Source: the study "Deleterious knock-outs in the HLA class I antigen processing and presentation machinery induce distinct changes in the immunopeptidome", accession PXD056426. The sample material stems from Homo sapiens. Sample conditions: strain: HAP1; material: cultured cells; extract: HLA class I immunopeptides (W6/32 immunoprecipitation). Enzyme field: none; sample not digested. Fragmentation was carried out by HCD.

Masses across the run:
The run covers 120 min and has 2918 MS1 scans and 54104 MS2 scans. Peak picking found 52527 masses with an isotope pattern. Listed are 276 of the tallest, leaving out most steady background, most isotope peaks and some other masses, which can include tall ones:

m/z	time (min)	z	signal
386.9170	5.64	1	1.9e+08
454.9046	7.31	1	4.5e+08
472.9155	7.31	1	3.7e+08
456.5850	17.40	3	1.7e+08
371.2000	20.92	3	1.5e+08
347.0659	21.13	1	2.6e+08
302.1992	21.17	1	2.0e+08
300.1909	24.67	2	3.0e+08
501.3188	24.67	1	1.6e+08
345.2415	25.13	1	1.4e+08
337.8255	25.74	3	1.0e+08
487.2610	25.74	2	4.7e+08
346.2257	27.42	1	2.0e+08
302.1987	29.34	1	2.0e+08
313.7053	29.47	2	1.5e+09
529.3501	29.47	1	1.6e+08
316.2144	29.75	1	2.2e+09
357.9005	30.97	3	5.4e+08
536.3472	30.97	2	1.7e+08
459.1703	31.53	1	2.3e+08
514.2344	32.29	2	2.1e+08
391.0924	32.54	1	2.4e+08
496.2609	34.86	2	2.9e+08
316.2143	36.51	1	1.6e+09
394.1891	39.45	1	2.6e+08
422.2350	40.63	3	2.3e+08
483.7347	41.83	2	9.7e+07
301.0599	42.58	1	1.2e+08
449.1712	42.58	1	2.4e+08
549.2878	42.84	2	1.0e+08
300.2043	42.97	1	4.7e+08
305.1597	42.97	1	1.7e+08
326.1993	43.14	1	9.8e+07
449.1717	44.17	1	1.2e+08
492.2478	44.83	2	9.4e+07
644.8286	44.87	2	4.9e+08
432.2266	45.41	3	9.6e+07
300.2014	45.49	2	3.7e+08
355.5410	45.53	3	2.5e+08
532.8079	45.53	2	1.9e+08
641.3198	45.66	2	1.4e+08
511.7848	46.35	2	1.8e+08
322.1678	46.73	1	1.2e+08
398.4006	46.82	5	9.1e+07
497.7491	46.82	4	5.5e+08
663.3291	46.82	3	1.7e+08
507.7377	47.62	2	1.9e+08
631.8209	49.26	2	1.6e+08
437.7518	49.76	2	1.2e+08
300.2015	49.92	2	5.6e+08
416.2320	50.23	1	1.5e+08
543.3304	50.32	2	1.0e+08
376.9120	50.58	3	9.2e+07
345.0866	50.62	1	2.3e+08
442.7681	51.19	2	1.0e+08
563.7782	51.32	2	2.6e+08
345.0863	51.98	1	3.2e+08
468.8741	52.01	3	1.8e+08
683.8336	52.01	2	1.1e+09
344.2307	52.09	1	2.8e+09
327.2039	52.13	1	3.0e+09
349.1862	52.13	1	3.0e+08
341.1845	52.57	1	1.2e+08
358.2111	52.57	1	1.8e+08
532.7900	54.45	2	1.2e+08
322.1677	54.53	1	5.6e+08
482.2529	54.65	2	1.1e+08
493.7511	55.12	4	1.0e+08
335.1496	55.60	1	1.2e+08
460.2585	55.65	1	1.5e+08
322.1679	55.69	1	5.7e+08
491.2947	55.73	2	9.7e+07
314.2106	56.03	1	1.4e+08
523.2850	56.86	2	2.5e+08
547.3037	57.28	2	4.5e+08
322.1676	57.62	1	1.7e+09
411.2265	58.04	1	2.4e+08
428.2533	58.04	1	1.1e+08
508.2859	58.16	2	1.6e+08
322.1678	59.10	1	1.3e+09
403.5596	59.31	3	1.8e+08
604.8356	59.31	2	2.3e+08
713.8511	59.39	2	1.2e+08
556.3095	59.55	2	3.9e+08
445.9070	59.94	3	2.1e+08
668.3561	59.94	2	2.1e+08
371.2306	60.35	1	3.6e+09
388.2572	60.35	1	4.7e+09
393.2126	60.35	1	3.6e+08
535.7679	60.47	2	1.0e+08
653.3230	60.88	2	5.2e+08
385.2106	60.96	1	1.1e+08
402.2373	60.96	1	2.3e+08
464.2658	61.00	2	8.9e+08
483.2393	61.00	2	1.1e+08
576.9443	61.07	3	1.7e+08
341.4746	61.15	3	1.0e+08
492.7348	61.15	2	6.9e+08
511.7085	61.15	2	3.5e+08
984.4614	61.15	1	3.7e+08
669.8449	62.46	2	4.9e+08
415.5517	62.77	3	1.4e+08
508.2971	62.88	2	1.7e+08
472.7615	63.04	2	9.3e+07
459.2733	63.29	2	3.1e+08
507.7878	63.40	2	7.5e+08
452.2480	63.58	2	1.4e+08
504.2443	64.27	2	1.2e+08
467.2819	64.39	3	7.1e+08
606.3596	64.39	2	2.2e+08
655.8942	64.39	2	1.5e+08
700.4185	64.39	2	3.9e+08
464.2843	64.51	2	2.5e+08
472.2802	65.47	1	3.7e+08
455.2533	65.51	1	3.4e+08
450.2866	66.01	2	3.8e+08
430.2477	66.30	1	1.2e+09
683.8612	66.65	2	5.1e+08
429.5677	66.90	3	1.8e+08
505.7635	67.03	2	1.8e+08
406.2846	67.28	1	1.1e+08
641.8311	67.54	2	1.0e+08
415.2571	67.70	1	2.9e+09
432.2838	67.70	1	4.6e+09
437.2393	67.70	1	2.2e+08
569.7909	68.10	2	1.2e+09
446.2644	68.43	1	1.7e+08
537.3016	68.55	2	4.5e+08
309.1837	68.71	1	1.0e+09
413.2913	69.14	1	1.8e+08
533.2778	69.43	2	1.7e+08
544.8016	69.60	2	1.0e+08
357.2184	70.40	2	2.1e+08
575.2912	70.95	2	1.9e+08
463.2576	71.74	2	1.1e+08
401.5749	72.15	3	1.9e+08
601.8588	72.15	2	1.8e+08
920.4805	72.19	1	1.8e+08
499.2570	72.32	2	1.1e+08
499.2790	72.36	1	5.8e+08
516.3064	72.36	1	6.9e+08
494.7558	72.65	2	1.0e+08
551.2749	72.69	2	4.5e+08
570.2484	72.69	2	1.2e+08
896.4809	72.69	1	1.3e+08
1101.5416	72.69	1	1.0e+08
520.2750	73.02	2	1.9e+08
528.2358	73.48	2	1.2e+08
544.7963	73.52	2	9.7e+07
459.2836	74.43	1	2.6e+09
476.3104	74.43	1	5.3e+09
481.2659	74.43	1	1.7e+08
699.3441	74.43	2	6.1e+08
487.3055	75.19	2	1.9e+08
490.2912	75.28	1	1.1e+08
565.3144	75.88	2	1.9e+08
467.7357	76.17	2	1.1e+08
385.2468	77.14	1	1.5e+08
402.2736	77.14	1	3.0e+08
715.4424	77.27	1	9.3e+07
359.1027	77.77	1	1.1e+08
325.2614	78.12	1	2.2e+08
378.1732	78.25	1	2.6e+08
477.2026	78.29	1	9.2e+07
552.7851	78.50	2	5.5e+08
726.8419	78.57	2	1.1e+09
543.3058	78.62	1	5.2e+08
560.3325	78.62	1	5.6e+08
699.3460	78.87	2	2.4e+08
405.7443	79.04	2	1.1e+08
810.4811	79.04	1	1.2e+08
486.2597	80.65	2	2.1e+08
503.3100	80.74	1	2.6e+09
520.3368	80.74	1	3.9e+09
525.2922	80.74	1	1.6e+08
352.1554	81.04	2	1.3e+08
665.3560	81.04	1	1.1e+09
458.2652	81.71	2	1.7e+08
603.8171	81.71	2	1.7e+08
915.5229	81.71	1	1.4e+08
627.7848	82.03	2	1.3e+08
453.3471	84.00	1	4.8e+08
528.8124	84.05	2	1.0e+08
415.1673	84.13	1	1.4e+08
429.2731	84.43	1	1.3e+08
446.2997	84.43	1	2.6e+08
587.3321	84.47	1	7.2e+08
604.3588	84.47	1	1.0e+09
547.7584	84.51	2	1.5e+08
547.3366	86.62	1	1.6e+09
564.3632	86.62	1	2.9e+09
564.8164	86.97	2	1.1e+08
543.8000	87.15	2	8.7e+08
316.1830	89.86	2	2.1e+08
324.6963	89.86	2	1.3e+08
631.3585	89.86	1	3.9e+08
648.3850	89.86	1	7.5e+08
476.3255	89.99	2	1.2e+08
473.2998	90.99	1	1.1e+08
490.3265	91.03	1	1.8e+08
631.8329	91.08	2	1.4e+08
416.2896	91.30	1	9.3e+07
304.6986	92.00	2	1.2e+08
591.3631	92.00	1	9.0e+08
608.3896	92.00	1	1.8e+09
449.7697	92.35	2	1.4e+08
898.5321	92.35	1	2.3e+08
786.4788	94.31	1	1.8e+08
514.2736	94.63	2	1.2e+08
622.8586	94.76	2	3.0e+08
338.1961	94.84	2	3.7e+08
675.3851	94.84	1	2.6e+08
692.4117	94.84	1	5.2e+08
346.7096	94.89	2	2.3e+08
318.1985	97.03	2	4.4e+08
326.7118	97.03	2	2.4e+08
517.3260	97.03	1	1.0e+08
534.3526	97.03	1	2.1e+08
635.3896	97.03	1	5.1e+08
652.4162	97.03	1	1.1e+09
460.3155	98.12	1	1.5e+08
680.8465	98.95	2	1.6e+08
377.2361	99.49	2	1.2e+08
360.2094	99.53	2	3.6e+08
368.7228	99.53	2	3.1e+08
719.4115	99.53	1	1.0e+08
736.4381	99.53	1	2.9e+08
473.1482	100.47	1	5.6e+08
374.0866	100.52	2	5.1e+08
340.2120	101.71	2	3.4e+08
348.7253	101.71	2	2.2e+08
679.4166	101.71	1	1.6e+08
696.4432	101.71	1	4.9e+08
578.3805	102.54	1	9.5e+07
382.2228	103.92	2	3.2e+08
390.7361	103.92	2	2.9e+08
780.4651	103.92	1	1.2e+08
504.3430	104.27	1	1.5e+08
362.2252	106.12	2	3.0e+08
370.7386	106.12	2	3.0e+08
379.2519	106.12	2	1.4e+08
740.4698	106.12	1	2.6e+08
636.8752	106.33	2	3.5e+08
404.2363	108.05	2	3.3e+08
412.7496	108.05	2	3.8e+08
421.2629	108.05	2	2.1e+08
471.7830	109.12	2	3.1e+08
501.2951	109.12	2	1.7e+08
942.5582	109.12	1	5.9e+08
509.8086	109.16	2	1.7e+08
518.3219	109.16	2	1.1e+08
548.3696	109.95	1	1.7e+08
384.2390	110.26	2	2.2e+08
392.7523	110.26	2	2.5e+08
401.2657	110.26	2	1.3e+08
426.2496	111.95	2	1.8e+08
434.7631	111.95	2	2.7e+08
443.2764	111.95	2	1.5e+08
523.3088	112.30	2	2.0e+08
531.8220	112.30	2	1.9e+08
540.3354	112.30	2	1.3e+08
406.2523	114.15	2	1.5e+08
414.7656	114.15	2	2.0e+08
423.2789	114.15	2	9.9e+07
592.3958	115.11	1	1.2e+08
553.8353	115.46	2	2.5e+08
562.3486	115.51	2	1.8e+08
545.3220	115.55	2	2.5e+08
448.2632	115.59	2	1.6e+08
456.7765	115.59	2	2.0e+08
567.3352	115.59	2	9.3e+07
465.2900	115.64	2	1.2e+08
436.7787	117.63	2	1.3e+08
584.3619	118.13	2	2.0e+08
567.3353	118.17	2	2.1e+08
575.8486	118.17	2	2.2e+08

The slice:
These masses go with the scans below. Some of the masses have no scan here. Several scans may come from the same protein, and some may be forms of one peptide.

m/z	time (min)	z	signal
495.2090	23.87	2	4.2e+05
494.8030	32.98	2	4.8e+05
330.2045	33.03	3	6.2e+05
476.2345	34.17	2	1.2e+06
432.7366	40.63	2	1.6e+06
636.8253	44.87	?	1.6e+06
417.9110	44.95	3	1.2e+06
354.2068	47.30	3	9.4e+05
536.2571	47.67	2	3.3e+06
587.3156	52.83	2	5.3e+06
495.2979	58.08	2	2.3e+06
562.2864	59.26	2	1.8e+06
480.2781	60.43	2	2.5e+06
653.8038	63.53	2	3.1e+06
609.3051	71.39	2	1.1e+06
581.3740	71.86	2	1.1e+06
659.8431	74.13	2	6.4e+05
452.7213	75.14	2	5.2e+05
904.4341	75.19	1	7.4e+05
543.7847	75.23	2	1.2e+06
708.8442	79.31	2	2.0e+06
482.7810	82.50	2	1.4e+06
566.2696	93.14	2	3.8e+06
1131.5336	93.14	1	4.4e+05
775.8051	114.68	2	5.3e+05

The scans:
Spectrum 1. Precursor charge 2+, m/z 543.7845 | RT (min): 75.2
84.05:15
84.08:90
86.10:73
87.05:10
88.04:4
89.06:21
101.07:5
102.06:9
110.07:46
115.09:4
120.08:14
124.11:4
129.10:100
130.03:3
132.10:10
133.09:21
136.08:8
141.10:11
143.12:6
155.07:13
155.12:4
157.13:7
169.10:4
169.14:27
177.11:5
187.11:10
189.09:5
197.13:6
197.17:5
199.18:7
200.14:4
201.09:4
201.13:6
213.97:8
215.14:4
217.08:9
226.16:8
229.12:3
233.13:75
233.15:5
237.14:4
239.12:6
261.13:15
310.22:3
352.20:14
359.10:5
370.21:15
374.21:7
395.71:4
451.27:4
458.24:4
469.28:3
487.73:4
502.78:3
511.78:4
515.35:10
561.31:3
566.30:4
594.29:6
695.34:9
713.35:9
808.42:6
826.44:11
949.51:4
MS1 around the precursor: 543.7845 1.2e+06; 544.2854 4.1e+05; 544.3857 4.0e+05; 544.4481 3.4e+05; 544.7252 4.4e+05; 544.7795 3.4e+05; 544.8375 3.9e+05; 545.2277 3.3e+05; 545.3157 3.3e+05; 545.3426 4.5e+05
Call: M[Oxidation]ILDEVHTI (prob. 0.99)
Protein: General transcription and DNA repair factor IIH helicase/translocase subunit XPB (ERCC3, P19447)
Assigned peaks: {"132.10": "y1", "233.15": "y2", "370.21": "y3", "469.28": "y4", "713.35": "y6", "826.44": "y7", "261.13": "b2", "374.21": "b3", "215.14": "y2-H2O", "352.20": "y3-H2O", "451.27": "y4-H2O", "695.34": "y6-H2O", "808.42": "y7-H2O", "197.13": "b2-CH4SO", "310.22": "b3-CH4SO", "233.13": "a2", "511.78": "p-CH4SO++", "84.05": "E-H2O immonium", "86.10": "L/I immonium", "88.04": "D immonium", "102.06": "E immonium", "110.07": "H immonium"}

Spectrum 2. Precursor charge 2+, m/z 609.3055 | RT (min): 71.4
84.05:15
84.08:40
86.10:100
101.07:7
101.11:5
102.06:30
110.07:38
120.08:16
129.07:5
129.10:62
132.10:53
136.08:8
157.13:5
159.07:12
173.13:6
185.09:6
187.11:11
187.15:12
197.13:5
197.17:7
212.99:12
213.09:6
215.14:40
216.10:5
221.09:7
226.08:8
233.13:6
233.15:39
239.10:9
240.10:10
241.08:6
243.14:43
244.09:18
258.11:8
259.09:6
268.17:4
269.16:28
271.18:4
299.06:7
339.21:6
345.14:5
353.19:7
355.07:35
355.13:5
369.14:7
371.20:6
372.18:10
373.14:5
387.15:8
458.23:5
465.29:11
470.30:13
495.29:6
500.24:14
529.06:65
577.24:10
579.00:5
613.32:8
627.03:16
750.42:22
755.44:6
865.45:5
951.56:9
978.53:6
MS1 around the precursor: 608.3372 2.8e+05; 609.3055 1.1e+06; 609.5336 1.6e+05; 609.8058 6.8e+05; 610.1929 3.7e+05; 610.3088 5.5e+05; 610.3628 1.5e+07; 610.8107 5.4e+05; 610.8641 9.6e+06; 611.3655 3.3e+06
Call: LEEQLENETL (prob. 0.99)
Protein: Shootin-1 (SHTN1, A0MZ66)
Assigned peaks: {"132.10": "y1", "233.15": "y2", "243.14": "b2", "372.18": "b3", "500.24": "b4", "613.32": "b5", "458.23": "y4-H2O", "215.14": "a2", "345.14": "NET internal", "353.19": "EQL-H2O internal", "355.13": "ENE-H2O internal", "369.14": "EEQ-H2O internal", "371.20": "EQL internal", "373.14": "ENE internal", "387.15": "EEQ internal", "84.05": "E-H2O immonium", "86.10": "L/I immonium", "101.07": "Q immonium", "102.06": "E immonium"}

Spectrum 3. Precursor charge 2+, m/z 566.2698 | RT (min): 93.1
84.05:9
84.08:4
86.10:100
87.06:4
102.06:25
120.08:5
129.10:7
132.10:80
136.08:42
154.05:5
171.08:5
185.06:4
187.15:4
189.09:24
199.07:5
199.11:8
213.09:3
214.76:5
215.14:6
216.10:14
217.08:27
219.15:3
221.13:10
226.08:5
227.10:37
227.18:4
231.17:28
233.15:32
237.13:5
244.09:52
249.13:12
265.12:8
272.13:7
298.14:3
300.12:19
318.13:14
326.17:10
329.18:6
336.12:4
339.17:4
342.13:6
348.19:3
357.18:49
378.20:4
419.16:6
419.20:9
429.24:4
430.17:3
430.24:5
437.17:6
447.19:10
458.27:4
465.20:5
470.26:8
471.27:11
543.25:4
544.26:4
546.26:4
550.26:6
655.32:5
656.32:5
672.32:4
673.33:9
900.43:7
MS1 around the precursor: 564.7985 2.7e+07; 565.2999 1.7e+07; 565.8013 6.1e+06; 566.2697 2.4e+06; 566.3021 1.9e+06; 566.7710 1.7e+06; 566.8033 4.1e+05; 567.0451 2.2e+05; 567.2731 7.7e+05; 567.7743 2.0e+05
Call: SETFVGDYTL (prob. 0.99)
Protein: 1-phosphatidylinositol 4,5-bisphosphate phosphodiesterase gamma-1 (PLCG1, P19174)
Assigned peaks: {"132.10": "y1", "233.15": "y2", "217.08": "b2", "318.13": "b3", "465.20": "b4", "215.14": "y2-H2O", "378.20": "y3-H2O", "550.26": "y5-H2O", "199.07": "b2-H2O", "300.12": "b3-H2O", "447.19": "b4-H2O", "546.26": "b5-H2O", "189.09": "a2", "221.13": "TF-CO internal", "237.13": "YT-CO internal", "249.13": "TF internal", "265.12": "YT internal", "272.13": "VGD internal", "336.12": "GDY internal", "348.19": "TFV internal", "419.20": "FVGD internal", "437.17": "GDYT internal", "84.05": "E-H2O immonium", "86.10": "L/I immonium", "102.06": "E immonium", "120.08": "F immonium", "136.08": "Y immonium"}

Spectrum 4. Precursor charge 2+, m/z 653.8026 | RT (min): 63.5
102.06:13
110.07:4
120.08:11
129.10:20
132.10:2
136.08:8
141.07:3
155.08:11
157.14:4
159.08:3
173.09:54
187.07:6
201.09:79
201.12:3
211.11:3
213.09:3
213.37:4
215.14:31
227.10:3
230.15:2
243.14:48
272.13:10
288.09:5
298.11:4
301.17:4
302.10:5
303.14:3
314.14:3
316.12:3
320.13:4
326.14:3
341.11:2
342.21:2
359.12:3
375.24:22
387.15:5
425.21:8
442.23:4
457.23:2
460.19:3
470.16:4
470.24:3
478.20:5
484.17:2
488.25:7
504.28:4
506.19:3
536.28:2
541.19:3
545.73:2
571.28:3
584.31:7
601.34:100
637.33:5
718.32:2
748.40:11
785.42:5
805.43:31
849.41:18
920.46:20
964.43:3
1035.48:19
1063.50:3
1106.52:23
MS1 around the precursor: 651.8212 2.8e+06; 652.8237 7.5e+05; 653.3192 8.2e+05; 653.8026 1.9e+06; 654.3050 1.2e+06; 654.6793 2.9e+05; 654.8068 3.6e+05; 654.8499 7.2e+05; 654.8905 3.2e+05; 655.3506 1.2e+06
Call: AEADDGFPESRL (prob. 0.90)
Protein: Rho-associated protein kinase 2 (ROCK2, O75116)
Assigned peaks: {"132.10": "y1", "375.24": "y3", "504.28": "y4", "601.34": "y5", "748.40": "y6", "805.43": "y7", "920.46": "y8", "1035.48": "y9", "1106.52": "y10", "201.09": "b2", "272.13": "b3", "387.15": "b4", "584.31": "y5-NH3", "484.17": "b5-H2O", "541.19": "b6-H2O", "173.09": "a2", "159.08": "AD-CO internal", "187.07": "AD internal", "227.10": "PE internal", "288.09": "DDG internal", "298.11": "EAD-H2O internal", "302.10": "ADD internal", "314.14": "PES internal", "316.12": "EAD internal", "320.13": "DGF internal", "359.12": "ADDG internal", "470.24": "PESR internal", "102.06": "E immonium", "120.08": "F immonium"}
Probable second peptide in the scan: IEVDPDTKEM[Oxidation]L, charge 2, m/z 653.32; its peaks: b2 243.14, b3 342.21, b4 457.23, y4 536.28, y5 637.33, y7 849.41, y8 964.43, y9 1063.50

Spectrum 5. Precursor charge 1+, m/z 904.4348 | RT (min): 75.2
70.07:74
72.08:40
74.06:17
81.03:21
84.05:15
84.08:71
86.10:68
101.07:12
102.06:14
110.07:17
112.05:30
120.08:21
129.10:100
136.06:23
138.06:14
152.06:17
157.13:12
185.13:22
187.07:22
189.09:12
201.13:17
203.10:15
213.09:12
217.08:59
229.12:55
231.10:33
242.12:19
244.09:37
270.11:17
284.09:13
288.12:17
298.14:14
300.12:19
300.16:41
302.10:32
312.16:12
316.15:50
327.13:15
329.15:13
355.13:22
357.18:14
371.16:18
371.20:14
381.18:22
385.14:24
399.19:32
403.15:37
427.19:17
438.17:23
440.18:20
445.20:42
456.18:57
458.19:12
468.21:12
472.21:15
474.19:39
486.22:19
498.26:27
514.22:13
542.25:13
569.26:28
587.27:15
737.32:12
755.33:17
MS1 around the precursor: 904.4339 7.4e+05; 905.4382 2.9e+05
Call: TEGDALDAL (prob. 0.98)
Protein: DNA-directed RNA polymerases I, II, and III subunit RPABC5 (POLR2L, P62875)
Assigned peaks: {"231.10": "b2", "288.12": "b3", "403.15": "b4", "474.19": "b5", "587.27": "b6", "185.13": "y2-H2O", "300.16": "y3-H2O", "385.14": "b4-H2O", "456.18": "b5-H2O", "569.26": "b6-H2O", "755.33": "b8-H2O", "74.06": "a1", "203.10": "a2", "244.09": "GDA internal", "284.09": "EGD-H2O internal", "302.10": "EGD internal", "357.18": "GDAL internal", "371.20": "ALDA internal", "84.05": "E-H2O immonium", "86.10": "L/I immonium", "102.06": "E immonium"}

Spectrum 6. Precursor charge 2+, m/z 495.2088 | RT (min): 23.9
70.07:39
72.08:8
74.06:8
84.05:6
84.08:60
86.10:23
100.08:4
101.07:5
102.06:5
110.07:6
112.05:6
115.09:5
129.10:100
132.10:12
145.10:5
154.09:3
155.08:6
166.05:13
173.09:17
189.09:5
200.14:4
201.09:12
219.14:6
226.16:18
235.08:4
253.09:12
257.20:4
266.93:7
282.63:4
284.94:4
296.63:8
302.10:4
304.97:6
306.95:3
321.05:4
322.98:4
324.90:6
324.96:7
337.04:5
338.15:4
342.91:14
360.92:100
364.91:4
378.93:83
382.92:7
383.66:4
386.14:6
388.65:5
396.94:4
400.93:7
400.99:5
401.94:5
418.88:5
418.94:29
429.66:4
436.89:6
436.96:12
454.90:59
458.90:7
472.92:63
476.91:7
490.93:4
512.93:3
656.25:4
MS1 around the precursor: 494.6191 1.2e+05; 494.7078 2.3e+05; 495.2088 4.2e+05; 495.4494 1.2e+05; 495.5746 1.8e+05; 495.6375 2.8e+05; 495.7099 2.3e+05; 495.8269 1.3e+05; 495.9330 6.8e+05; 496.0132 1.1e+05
Call: AEHGGGM[Oxidation]DSL (prob. 0.90)
Protein: Protein phosphatase 1 regulatory subunit 12C (PPP1R12C, Q9BZL4)
Assigned peaks: {"132.10": "y1", "219.14": "y2", "201.09": "b2", "338.15": "b3", "656.25": "b7", "386.14": "b8++", "429.66": "b9++", "173.09": "a2", "84.05": "E-H2O immonium", "86.10": "L/I immonium", "102.06": "E immonium", "110.07": "H immonium"}

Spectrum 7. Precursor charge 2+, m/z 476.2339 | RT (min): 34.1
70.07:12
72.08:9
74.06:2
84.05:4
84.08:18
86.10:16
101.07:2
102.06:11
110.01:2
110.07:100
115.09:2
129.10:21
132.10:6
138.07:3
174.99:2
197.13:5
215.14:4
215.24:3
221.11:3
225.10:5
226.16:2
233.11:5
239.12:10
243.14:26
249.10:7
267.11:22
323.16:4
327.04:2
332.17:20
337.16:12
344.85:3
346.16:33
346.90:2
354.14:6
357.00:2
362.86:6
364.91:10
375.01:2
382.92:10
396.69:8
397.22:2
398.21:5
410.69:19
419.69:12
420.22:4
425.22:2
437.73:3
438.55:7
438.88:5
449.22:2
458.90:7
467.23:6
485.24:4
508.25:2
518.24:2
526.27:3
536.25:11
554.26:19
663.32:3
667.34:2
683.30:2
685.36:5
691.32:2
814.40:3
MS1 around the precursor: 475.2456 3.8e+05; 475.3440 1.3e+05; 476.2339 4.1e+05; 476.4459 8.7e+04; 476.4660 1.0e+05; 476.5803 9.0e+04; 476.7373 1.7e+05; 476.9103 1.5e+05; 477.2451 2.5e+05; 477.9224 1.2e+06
Call: HESLSHEL (prob. 0.99)
Protein: Retinol dehydrogenase 10 (RDH10, Q8IZV5)
Assigned peaks: {"132.10": "y1", "398.21": "y3", "485.24": "y4", "685.36": "y6", "814.40": "y7", "267.11": "b2", "354.14": "b3", "467.23": "b4", "554.26": "b5", "691.32": "b6", "346.16": "b6++", "410.69": "b7++", "243.14": "y2-H2O", "667.34": "y6-H2O", "249.10": "b2-H2O", "449.22": "b4-H2O", "536.25": "b5-H2O", "337.16": "b6-H2O++", "239.12": "a2", "526.27": "a5", "663.32": "a6", "225.10": "SH internal", "425.22": "SLSH internal", "84.05": "E-H2O immonium", "86.10": "L/I immonium", "102.06": "E immonium", "110.07": "H immonium"}

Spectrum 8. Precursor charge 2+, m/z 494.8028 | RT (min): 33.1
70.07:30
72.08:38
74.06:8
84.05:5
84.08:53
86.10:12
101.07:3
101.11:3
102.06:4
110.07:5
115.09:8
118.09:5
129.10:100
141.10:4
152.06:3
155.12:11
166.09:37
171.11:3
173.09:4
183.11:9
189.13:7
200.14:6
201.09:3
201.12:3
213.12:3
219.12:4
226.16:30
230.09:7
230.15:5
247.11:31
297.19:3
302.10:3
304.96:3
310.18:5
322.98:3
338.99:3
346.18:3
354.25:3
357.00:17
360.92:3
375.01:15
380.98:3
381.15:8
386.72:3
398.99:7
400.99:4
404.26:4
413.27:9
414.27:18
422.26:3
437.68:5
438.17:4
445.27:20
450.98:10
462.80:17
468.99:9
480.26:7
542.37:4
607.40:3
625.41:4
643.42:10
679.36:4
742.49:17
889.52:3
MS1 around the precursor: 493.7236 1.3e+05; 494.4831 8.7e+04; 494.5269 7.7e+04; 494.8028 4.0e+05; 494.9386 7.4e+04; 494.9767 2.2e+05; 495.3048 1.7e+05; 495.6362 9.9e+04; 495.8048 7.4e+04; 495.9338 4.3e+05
Call: VM[Oxidation]VTKPKAV (prob. 0.99)
Protein: UV excision repair protein RAD23 homolog B (RAD23B, P54727)
Assigned peaks: {"118.09": "y1", "189.13": "y2", "414.27": "y4", "542.37": "y5", "643.42": "y6", "742.49": "y7", "889.52": "y8", "445.27": "y8++", "247.11": "b2", "346.18": "b3", "171.11": "y2-H2O", "625.41": "y6-H2O", "413.27": "y8-CH4SO++", "183.11": "b2-CH4SO", "219.12": "a2", "462.80": "p-CH4SO++", "297.19": "PKA internal", "354.25": "KPK internal", "70.07": "P immonium", "72.08": "V immonium", "74.06": "T immonium", "84.08": "K-NH3 immonium", "101.11": "K immonium"}

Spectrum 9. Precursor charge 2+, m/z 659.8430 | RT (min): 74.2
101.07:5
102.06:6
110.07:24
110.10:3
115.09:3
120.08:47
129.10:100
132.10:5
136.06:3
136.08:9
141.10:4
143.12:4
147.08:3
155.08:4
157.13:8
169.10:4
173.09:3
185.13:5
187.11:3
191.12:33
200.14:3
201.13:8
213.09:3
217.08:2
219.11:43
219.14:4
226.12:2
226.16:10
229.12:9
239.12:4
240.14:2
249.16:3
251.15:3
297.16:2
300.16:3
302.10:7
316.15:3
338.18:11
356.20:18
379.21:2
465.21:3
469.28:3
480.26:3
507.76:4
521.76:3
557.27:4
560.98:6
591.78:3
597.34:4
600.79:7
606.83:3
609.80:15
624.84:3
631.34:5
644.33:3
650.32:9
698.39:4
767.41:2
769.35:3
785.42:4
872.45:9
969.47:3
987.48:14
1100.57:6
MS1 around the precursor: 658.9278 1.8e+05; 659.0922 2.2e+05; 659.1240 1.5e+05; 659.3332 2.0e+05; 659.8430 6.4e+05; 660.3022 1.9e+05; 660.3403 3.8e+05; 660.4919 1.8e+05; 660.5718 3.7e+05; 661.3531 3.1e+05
Call: FAIDSSTGAIHTV (prob. 0.99)
Protein: Protocadherin Fat 1 (FAT1, Q14517)
Assigned peaks: {"219.14": "y2", "356.20": "y3", "469.28": "y4", "597.34": "y6", "698.39": "y7", "785.42": "y8", "872.45": "y9", "987.48": "y10", "219.11": "b2", "201.13": "y2-H2O", "338.18": "y3-H2O", "767.41": "y8-H2O", "969.47": "y10-H2O", "191.12": "a2", "157.13": "AI-CO internal", "185.13": "AI internal", "229.12": "ID internal", "239.12": "HT internal", "251.15": "IH internal", "300.16": "AID internal", "316.15": "IDS internal", "379.21": "GAIH internal", "110.07": "H immonium", "120.08": "F immonium"}

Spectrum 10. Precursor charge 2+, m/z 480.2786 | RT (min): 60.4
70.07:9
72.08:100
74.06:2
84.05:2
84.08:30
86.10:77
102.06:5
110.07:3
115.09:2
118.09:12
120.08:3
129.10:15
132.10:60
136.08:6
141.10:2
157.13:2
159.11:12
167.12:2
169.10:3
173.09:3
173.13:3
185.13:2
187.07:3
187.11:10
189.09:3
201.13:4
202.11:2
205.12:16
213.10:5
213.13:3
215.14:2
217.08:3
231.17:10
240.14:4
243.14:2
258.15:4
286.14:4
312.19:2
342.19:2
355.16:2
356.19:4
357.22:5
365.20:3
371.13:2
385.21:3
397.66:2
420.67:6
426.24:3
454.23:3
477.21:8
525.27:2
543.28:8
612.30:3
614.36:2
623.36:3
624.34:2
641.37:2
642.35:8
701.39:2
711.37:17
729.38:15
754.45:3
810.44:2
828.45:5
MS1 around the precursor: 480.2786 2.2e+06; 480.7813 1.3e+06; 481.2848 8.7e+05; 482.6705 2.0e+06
Call: KEVGEVSVL (prob. 0.99)
Protein: Retinol dehydrogenase 10 (RDH10, Q8IZV5)
Assigned peaks: {"132.10": "y1", "231.17": "y2", "258.15": "b2", "357.22": "b3", "543.28": "b5", "642.35": "b6", "729.38": "b7", "365.20": "b7++", "828.45": "b8", "240.14": "b2-H2O", "525.27": "b5-H2O", "624.34": "b6-H2O", "711.37": "b7-H2O", "356.19": "b7-H2O++", "810.44": "b8-H2O", "614.36": "a6", "701.39": "a7", "159.11": "VS-CO internal", "169.10": "VS-H2O internal", "187.07": "GE internal", "187.11": "VS internal", "286.14": "EVG internal", "385.21": "VGEV internal", "72.08": "V immonium", "84.05": "E-H2O immonium", "84.08": "K-NH3 immonium", "86.10": "L/I immonium", "102.06": "E immonium"}

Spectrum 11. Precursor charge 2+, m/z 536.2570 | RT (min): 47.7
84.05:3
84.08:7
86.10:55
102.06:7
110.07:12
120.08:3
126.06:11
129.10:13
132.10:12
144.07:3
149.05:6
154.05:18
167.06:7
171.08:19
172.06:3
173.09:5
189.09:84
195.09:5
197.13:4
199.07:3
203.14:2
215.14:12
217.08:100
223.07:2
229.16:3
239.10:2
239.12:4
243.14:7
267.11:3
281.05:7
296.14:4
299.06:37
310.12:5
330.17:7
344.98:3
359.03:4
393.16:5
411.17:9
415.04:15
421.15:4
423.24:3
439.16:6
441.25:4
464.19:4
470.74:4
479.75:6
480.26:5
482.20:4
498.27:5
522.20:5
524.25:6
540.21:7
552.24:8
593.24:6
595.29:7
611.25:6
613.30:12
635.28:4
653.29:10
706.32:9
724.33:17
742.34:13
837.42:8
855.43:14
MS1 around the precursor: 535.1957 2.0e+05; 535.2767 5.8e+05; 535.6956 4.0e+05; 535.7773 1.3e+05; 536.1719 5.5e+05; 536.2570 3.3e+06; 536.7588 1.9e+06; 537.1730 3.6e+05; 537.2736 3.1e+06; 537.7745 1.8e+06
Call: SELEDGHTAL (prob. 0.99)
Protein: Protein RRP5 homolog (PDCD11, Q14690)
Assigned peaks: {"132.10": "y1", "203.14": "y2", "441.25": "y4", "498.27": "y5", "613.30": "y6", "742.34": "y7", "855.43": "y8", "217.08": "b2", "330.17": "b3", "423.24": "y4-H2O", "480.26": "y5-H2O", "595.29": "y6-H2O", "724.33": "y7-H2O", "837.42": "y8-H2O", "199.07": "b2-H2O", "189.09": "a2", "173.09": "TA internal", "195.09": "GH internal", "215.14": "EL-CO internal", "239.12": "HT internal", "243.14": "EL internal", "296.14": "GHT internal", "310.12": "DGH internal", "411.17": "DGHT internal", "439.16": "EDGH internal", "84.05": "E-H2O immonium", "86.10": "L/I immonium", "102.06": "E immonium", "110.07": "H immonium"}

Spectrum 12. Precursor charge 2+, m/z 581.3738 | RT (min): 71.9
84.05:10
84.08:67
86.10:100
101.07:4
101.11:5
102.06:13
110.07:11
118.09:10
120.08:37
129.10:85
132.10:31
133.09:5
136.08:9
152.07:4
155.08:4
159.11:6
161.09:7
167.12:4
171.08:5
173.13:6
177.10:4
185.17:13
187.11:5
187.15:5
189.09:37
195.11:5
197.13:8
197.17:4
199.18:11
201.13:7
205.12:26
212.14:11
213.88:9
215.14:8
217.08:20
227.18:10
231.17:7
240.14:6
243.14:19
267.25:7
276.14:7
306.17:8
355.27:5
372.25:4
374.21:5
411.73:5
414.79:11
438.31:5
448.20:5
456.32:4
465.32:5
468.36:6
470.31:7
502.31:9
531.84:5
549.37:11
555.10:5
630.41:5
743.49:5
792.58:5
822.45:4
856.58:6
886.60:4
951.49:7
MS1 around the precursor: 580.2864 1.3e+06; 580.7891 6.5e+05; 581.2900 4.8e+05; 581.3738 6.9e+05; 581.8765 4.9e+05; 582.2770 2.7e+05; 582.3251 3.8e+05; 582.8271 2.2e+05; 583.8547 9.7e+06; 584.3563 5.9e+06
Call: KM[Oxidation]IIKLITSV (prob. 0.99)
Protein: Glycogen phosphorylase, liver form (PYGL, P06737)
Assigned peaks: {"118.09": "y1", "205.12": "y2", "306.17": "y3", "886.60": "y8", "276.14": "b2", "502.31": "b4", "630.41": "b5", "743.49": "b6", "372.25": "b6++", "856.58": "b7", "187.11": "y2-H2O", "212.14": "b2-CH4SO", "438.31": "b4-CH4SO", "792.58": "b7-CH4SO", "470.31": "b8-H2O++", "101.11": "a1", "549.37": "p-CH4SO++", "355.27": "IIK internal", "374.21": "M[Oxidation]II internal", "456.32": "KLIT internal", "468.36": "IIKL internal", "84.08": "K-NH3 immonium", "86.10": "L/I immonium"}

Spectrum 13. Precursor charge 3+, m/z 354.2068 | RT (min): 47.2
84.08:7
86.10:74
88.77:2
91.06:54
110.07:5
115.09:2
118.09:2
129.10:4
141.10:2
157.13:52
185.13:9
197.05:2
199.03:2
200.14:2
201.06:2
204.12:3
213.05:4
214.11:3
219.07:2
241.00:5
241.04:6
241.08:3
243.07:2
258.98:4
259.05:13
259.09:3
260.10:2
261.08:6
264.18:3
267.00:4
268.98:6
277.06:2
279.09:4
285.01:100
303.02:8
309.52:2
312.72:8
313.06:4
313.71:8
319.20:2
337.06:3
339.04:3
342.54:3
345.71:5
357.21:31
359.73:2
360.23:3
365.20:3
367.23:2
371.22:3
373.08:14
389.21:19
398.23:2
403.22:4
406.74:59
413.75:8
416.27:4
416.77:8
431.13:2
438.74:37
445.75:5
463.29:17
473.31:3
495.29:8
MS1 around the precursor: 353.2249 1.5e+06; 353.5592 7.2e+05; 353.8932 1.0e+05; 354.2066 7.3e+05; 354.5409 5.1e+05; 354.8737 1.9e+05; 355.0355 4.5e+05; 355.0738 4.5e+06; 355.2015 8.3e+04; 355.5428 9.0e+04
Call: ALADRM[Oxidation]LRV (prob. 0.99)
Protein: Cyclin-O (CCNO, P22674)
Assigned peaks: {"118.09": "y1", "345.71": "y5++", "403.22": "y6++", "438.74": "y7++", "495.29": "y8++", "185.13": "b2", "313.71": "y5-CH4SO++", "371.22": "y6-CH4SO++", "406.74": "y7-CH4SO++", "463.29": "y8-CH4SO++", "157.13": "a2", "86.10": "L/I immonium"}

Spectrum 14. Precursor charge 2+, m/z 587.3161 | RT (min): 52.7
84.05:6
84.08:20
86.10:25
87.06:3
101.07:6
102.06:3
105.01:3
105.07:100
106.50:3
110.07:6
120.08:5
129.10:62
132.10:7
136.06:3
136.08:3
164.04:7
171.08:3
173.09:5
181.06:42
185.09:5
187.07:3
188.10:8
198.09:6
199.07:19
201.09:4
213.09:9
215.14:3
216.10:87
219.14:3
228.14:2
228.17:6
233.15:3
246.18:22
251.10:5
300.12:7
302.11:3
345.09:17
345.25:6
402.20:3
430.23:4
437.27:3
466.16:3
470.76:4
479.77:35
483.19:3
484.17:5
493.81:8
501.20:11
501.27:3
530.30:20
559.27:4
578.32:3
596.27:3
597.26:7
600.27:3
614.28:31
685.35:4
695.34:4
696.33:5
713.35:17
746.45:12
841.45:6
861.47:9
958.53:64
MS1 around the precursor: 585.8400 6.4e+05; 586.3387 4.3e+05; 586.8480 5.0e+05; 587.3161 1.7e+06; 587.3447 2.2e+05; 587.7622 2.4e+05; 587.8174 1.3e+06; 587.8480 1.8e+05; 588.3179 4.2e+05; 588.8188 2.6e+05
Call: SQPDSSNIVKV (prob. 0.99)
Protein: 5'-3' exoribonuclease 1 (XRN1, Q8IZH2)
Assigned peaks: {"246.18": "y2", "345.25": "y3", "746.45": "y7", "861.47": "y8", "958.53": "y9", "479.77": "y9++", "216.10": "b2", "228.17": "y2-H2O", "470.76": "y9-H2O++", "198.09": "b2-H2O", "199.07": "b2-NH3", "188.10": "a2", "300.12": "PDS internal", "402.20": "SSNI internal", "501.20": "PDSSN internal", "614.28": "PDSSNI internal", "84.05": "Q-NH3 immonium", "84.08": "K-NH3 immonium", "86.10": "L/I immonium", "87.06": "N immonium", "101.07": "Q immonium"}

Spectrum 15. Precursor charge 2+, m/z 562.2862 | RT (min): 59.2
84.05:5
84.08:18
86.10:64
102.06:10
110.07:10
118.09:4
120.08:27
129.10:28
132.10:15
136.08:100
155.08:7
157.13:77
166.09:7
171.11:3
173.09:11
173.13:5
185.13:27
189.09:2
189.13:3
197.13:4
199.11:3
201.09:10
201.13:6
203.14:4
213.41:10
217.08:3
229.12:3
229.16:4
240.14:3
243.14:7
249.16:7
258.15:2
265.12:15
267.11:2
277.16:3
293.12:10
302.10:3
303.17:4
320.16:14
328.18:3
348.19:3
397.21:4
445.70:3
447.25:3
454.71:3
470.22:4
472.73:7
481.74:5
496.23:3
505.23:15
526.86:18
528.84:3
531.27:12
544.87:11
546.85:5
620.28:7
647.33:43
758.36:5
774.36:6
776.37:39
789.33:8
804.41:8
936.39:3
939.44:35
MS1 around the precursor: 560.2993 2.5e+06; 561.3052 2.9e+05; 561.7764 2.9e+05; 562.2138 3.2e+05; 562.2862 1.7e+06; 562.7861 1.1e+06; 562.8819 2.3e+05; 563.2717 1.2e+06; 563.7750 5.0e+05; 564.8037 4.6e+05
Call: ALYEGRNPGF (prob. 0.99)
Protein: 1-phosphatidylinositol 4,5-bisphosphate phosphodiesterase gamma-1 (PLCG1, P19174)
Assigned peaks: {"166.09": "y1", "320.16": "y3", "647.33": "y6", "776.37": "y7", "939.44": "y8", "470.22": "y8++", "185.13": "b2", "348.19": "b3", "804.41": "b7", "758.36": "y7-H2O", "157.13": "a2", "155.08": "PG internal", "249.16": "LY-CO internal", "265.12": "YE-CO internal", "277.16": "LY internal", "293.12": "YE internal", "328.18": "GRN internal", "84.05": "E-H2O immonium", "86.10": "L/I immonium", "102.06": "E immonium", "120.08": "F immonium", "136.08": "Y immonium"}

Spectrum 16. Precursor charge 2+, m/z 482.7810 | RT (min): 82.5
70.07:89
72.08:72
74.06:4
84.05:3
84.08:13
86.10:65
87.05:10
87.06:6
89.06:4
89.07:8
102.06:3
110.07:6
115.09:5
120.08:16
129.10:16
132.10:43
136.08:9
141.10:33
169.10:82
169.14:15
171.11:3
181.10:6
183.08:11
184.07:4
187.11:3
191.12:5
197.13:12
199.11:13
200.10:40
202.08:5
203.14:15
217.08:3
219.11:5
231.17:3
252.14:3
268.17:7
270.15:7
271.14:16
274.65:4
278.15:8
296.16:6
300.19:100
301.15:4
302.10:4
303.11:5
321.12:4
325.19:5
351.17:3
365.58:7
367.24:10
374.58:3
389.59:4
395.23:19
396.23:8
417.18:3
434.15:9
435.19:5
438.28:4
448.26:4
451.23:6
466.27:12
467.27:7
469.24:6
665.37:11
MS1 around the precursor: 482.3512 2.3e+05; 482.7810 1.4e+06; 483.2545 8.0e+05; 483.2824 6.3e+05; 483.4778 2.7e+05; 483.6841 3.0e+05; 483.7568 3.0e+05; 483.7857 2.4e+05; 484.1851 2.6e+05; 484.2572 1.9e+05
Call: AQAPTPVPAL (prob. 0.99)
Protein: UV excision repair protein RAD23 homolog B (RAD23B, P54727)
Assigned peaks: {"132.10": "y1", "203.14": "y2", "300.19": "y3", "200.10": "b2", "271.14": "b3", "469.24": "b5", "665.37": "b7", "183.08": "b2-NH3", "351.17": "b4-NH3", "451.23": "b5-H2O", "141.10": "AP-CO internal", "169.10": "AP internal", "169.14": "PV-CO internal", "171.11": "PT-CO internal", "181.10": "PT-H2O internal", "197.13": "PV internal", "199.11": "PT internal", "252.14": "APT-H2O internal", "268.17": "VPA internal", "270.15": "APT internal", "278.15": "PTP-H2O internal", "296.16": "PTP internal", "395.23": "PTPV internal", "70.07": "P immonium", "72.08": "V immonium", "74.06": "T immonium", "84.05": "Q-NH3 immonium", "86.10": "L/I immonium"}

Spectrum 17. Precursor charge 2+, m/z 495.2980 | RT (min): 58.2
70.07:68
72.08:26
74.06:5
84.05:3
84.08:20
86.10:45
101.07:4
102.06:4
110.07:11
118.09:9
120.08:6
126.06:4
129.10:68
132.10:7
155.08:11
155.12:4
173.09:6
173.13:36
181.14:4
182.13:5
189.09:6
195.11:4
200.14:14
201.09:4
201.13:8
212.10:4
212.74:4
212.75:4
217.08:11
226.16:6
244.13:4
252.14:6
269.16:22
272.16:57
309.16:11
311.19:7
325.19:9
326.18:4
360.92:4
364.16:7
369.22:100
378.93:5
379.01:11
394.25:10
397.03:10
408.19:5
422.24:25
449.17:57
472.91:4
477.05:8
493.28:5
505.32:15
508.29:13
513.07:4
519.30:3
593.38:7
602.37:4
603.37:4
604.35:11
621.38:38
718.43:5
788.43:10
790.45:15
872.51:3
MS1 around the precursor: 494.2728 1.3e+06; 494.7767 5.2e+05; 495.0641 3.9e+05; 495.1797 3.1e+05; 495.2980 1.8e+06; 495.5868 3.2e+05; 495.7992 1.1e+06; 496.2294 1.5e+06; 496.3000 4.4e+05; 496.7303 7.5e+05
Call: KAPPNLPPGV (prob. 0.99)
Protein: Ubiquitin-associated protein 2-like (UBAP2L, Q14157)
Assigned peaks: {"118.09": "y1", "272.16": "y3", "369.22": "y4", "790.45": "y8", "200.14": "b2", "394.25": "b4", "508.29": "b5", "621.38": "b6", "311.19": "b6++", "718.43": "b7", "872.51": "b9", "182.13": "b2-H2O", "603.37": "b6-H2O", "604.35": "b6-NH3", "593.38": "a6", "155.08": "PG internal", "195.11": "PP internal", "212.10": "PN internal", "252.14": "PPG internal", "309.16": "PPN internal", "325.19": "PNL internal", "422.24": "PPNL internal", "519.30": "PPNLP internal", "70.07": "P immonium", "72.08": "V immonium", "84.08": "K-NH3 immonium", "86.10": "L/I immonium"}

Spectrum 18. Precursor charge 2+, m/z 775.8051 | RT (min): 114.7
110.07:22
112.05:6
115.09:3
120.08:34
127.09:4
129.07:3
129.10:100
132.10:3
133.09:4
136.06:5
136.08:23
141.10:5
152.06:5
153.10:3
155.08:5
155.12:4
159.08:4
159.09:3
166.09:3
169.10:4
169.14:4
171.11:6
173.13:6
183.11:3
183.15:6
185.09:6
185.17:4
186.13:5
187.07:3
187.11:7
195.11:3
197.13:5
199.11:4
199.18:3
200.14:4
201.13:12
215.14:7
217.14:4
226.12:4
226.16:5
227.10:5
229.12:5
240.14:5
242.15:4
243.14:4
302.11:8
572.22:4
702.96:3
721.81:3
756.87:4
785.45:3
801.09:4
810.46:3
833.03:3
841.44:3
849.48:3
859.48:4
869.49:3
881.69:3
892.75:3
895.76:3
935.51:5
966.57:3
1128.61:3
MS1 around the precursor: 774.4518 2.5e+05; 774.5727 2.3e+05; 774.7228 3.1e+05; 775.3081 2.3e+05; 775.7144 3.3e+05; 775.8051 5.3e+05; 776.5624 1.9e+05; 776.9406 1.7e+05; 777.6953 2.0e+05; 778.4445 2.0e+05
Call: no reliable match

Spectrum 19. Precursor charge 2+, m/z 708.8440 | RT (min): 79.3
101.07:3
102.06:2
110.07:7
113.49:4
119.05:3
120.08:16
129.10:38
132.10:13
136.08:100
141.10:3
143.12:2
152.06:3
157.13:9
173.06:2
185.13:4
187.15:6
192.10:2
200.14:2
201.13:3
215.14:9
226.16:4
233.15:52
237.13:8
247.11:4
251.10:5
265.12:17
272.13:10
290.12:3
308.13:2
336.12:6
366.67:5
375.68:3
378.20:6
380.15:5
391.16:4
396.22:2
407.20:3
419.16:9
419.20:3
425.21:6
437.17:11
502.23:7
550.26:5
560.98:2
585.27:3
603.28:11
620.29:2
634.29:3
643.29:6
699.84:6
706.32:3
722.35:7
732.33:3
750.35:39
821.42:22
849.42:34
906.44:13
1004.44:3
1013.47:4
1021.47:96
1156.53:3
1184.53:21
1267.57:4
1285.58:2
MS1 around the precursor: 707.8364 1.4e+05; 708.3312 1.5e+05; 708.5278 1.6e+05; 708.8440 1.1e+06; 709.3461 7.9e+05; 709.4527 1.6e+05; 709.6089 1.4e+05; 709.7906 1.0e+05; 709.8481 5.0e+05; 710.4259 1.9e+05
Against scan 3, this peptide measures about 285.15 Da heavier. The peaks in common include that scan's y1 and y2. Shifted by that mass: that scan's b2 to 502.23 (b4 here), b3 to 603.28 (b5 here), b4 to 750.35 (b6 here).
Call: RESETFVGDYTL (prob. 0.99)
Protein: 1-phosphatidylinositol 4,5-bisphosphate phosphodiesterase gamma-1 (PLCG1, P19174)
Assigned peaks: {"132.10": "y1", "233.15": "y2", "396.22": "y3", "502.23": "b4", "603.28": "b5", "750.35": "b6", "375.68": "b6++", "849.42": "b7", "425.21": "b7++", "906.44": "b8", "1021.47": "b9", "1184.53": "b10", "1285.58": "b11", "643.29": "b11++", "215.14": "y2-H2O", "378.20": "y3-H2O", "550.26": "y5-H2O", "585.27": "b5-H2O", "732.33": "b6-H2O", "366.67": "b6-H2O++", "1004.44": "b9-NH3", "1267.57": "b11-H2O", "634.29": "b11-H2O++", "722.35": "a6", "821.42": "a7", "1156.53": "a10", "699.84": "p-H2O++", "173.06": "GD internal", "237.13": "YT-CO internal", "247.11": "YT-H2O internal", "265.12": "YT internal", "272.13": "VGD internal", "336.12": "GDY internal", "380.15": "DYT internal", "419.20": "FVGD internal", "437.17": "GDYT internal", "102.06": "E immonium", "120.08": "F immonium", "136.08": "Y immonium"}

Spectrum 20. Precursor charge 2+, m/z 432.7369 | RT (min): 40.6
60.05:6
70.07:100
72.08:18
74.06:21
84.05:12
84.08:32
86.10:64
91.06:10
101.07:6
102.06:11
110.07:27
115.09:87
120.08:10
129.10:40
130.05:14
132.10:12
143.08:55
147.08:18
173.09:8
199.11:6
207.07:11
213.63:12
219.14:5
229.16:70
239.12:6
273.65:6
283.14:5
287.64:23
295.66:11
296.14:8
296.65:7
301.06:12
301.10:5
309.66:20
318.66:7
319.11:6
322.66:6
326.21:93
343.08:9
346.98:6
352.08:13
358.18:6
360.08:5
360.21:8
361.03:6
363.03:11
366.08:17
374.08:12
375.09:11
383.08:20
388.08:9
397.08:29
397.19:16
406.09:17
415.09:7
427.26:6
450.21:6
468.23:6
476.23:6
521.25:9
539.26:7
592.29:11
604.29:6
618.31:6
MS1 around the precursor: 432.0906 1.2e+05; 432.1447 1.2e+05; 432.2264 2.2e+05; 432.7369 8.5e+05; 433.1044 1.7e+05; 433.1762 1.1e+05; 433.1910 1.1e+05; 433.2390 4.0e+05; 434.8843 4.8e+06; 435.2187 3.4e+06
Call: AATGHTPPL (prob. 0.99)
Protein: Protein WWC2 (WWC2, Q6AWC2)
Assigned peaks: {"132.10": "y1", "229.16": "y2", "326.21": "y3", "427.26": "y4", "143.08": "b2", "539.26": "b6", "318.66": "b7++", "283.14": "b4-H2O", "521.25": "b6-H2O", "618.31": "b7-H2O", "309.66": "b7-H2O++", "358.18": "b8-H2O++", "115.09": "a2", "173.09": "AT internal", "199.11": "TP internal", "239.12": "HT internal", "296.14": "TGH internal", "397.19": "TGHT internal", "70.07": "P immonium", "74.06": "T immonium", "86.10": "L/I immonium", "110.07": "H immonium"}

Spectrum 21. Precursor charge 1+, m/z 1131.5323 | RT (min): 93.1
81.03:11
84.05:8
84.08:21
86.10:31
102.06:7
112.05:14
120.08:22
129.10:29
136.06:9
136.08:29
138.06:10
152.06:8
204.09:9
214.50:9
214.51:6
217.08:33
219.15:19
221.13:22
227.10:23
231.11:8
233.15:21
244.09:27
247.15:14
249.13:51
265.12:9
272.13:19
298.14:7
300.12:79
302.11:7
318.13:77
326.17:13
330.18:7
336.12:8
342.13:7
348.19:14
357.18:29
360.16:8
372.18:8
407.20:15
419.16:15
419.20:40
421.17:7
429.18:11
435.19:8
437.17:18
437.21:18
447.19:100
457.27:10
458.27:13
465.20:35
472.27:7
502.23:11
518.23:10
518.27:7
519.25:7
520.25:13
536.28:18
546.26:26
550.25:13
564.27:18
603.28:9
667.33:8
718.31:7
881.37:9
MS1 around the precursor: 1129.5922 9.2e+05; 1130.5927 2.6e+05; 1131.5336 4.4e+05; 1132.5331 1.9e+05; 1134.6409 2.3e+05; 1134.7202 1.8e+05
The same neutral mass as scan 3, at another charge and at about the same time. Shared peaks include that scan's b2, b3, b4 and y2.
Call: SETFVGDYTL (prob. 0.99)
Protein: 1-phosphatidylinositol 4,5-bisphosphate phosphodiesterase gamma-1 (PLCG1, P19174)
Assigned peaks: {"233.15": "y2", "667.33": "y6", "217.08": "b2", "318.13": "b3", "465.20": "b4", "564.27": "b5", "550.25": "y5-H2O", "546.26": "b5-H2O", "603.28": "b6-H2O", "718.31": "b7-H2O", "881.37": "b8-H2O", "437.21": "a4", "536.28": "a5", "272.13": "VGD internal", "330.18": "TFV-H2O internal", "336.12": "GDY internal", "348.19": "TFV internal", "419.20": "FVGD internal", "435.19": "VGDY internal", "437.17": "GDYT internal", "84.05": "E-H2O immonium", "86.10": "L/I immonium", "102.06": "E immonium", "120.08": "F immonium", "136.08": "Y immonium"}

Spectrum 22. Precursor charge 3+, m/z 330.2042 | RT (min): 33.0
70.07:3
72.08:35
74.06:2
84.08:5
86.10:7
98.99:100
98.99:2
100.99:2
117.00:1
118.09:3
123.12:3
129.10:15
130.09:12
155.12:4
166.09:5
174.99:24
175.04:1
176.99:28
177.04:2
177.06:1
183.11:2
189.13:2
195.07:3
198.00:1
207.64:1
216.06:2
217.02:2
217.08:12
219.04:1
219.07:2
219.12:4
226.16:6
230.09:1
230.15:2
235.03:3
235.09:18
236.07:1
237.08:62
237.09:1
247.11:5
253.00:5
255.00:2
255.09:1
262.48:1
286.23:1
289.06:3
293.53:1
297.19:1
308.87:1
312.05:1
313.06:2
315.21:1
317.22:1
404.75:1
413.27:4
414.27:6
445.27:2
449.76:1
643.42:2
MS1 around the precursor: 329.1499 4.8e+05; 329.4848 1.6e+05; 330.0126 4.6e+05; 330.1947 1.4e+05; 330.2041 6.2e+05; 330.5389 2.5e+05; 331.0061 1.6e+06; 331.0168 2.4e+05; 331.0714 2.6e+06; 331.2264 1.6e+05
The same neutral mass as scan 8, at another charge and at about the same time. The peaks in common include that scan's b2, y1, y2, y4, y6 and y8++.
Call: VM[Oxidation]VTKPKAV (prob. 0.99)
Protein: UV excision repair protein RAD23 homolog B (RAD23B, P54727)
Assigned peaks: {"118.09": "y1", "189.13": "y2", "317.22": "y3", "414.27": "y4", "207.64": "y4++", "643.42": "y6", "445.27": "y8++", "247.11": "b2", "413.27": "y8-CH4SO++", "183.11": "b2-CH4SO", "219.12": "a2", "308.87": "p-CH4SO+++", "70.07": "P immonium", "72.08": "V immonium", "74.06": "T immonium", "84.08": "K-NH3 immonium"}

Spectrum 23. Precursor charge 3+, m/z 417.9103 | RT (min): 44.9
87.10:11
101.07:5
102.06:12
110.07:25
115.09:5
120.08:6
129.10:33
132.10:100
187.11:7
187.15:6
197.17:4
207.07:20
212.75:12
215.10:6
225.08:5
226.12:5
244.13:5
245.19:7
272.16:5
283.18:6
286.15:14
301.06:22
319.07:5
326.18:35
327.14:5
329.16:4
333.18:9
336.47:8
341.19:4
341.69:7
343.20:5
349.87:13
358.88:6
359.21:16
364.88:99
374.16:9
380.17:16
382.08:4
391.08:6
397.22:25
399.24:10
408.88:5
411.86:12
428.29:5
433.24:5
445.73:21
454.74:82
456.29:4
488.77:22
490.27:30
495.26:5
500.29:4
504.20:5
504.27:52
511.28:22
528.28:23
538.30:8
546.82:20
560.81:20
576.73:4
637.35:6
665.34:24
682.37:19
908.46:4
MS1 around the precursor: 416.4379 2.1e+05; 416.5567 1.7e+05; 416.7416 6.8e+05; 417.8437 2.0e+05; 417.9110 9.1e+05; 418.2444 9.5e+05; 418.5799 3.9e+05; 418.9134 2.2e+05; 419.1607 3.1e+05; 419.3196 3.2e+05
Call: RELEHKDVLL (prob. 0.99)
Protein: Dixin (DIXDC1, Q155Q3)
Assigned peaks: {"132.10": "y1", "245.19": "y2", "286.15": "b2", "399.24": "b3", "528.28": "b4", "665.34": "b5", "333.18": "b5++", "397.22": "b6++", "908.46": "b7", "454.74": "b7++", "504.27": "b8++", "560.81": "b9++", "445.73": "b7-H2O++", "495.26": "b8-H2O++", "500.29": "a4", "637.35": "a5", "187.11": "DV-CO internal", "215.10": "DV internal", "244.13": "KD internal", "343.20": "KDV internal", "456.29": "KDVL internal", "102.06": "E immonium", "110.07": "H immonium"}

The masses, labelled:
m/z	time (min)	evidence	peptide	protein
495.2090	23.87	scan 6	AEHGGGM[Oxidation]DSL	PPP1R12C
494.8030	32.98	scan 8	VM[Oxidation]VTKPKAV	RAD23B
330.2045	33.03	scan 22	VM[Oxidation]VTKPKAV	RAD23B
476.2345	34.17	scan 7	HESLSHEL	RDH10
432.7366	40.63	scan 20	AATGHTPPL	WWC2
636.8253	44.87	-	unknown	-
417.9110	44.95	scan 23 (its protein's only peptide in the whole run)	RELEHKDVLL	DIXDC1 (rests on one peptide)
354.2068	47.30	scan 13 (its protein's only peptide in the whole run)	ALADRM[Oxidation]LRV	CCNO (rests on one peptide)
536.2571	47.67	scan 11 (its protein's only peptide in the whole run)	SELEDGHTAL	PDCD11 (rests on one peptide)
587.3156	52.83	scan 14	SQPDSSNIVKV	XRN1
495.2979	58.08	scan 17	KAPPNLPPGV	UBAP2L
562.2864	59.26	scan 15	ALYEGRNPGF	PLCG1
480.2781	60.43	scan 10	KEVGEVSVL	RDH10
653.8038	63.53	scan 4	AEADDGFPESRL	ROCK2
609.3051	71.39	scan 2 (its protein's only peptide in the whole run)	LEEQLENETL	SHTN1 (rests on one peptide)
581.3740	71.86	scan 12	KM[Oxidation]IIKLITSV	PYGL
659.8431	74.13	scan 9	FAIDSSTGAIHTV	FAT1
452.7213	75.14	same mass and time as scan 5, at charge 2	TEGDALDAL	POLR2L
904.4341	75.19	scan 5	TEGDALDAL	POLR2L
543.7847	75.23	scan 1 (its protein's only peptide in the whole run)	M[Oxidation]ILDEVHTI	ERCC3 (rests on one peptide)
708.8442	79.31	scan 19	RESETFVGDYTL	PLCG1
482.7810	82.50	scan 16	AQAPTPVPAL	RAD23B
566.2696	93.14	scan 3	SETFVGDYTL	PLCG1
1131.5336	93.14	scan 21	SETFVGDYTL	PLCG1
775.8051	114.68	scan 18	unknown	-

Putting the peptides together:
- Scans 3, 15, 19 and 21: 3 peptides of 1-phosphatidylinositol 4,5-bisphosphate phosphodiesterase gamma-1 (PLCG1, P19174). These scans cover residues 586-597 and 773-782 of its 1290 residues.
- Scans 7 and 10: 2 peptides of Retinol dehydrogenase 10 (RDH10, Q8IZV5). These scans cover residues 134-142 and 221-228 of its 341 residues.
- Scans 8, 16 and 22: 2 peptides of UV excision repair protein RAD23 homolog B (RAD23B, P54727). These scans cover residues 72-80 and 108-117 of its 409 residues.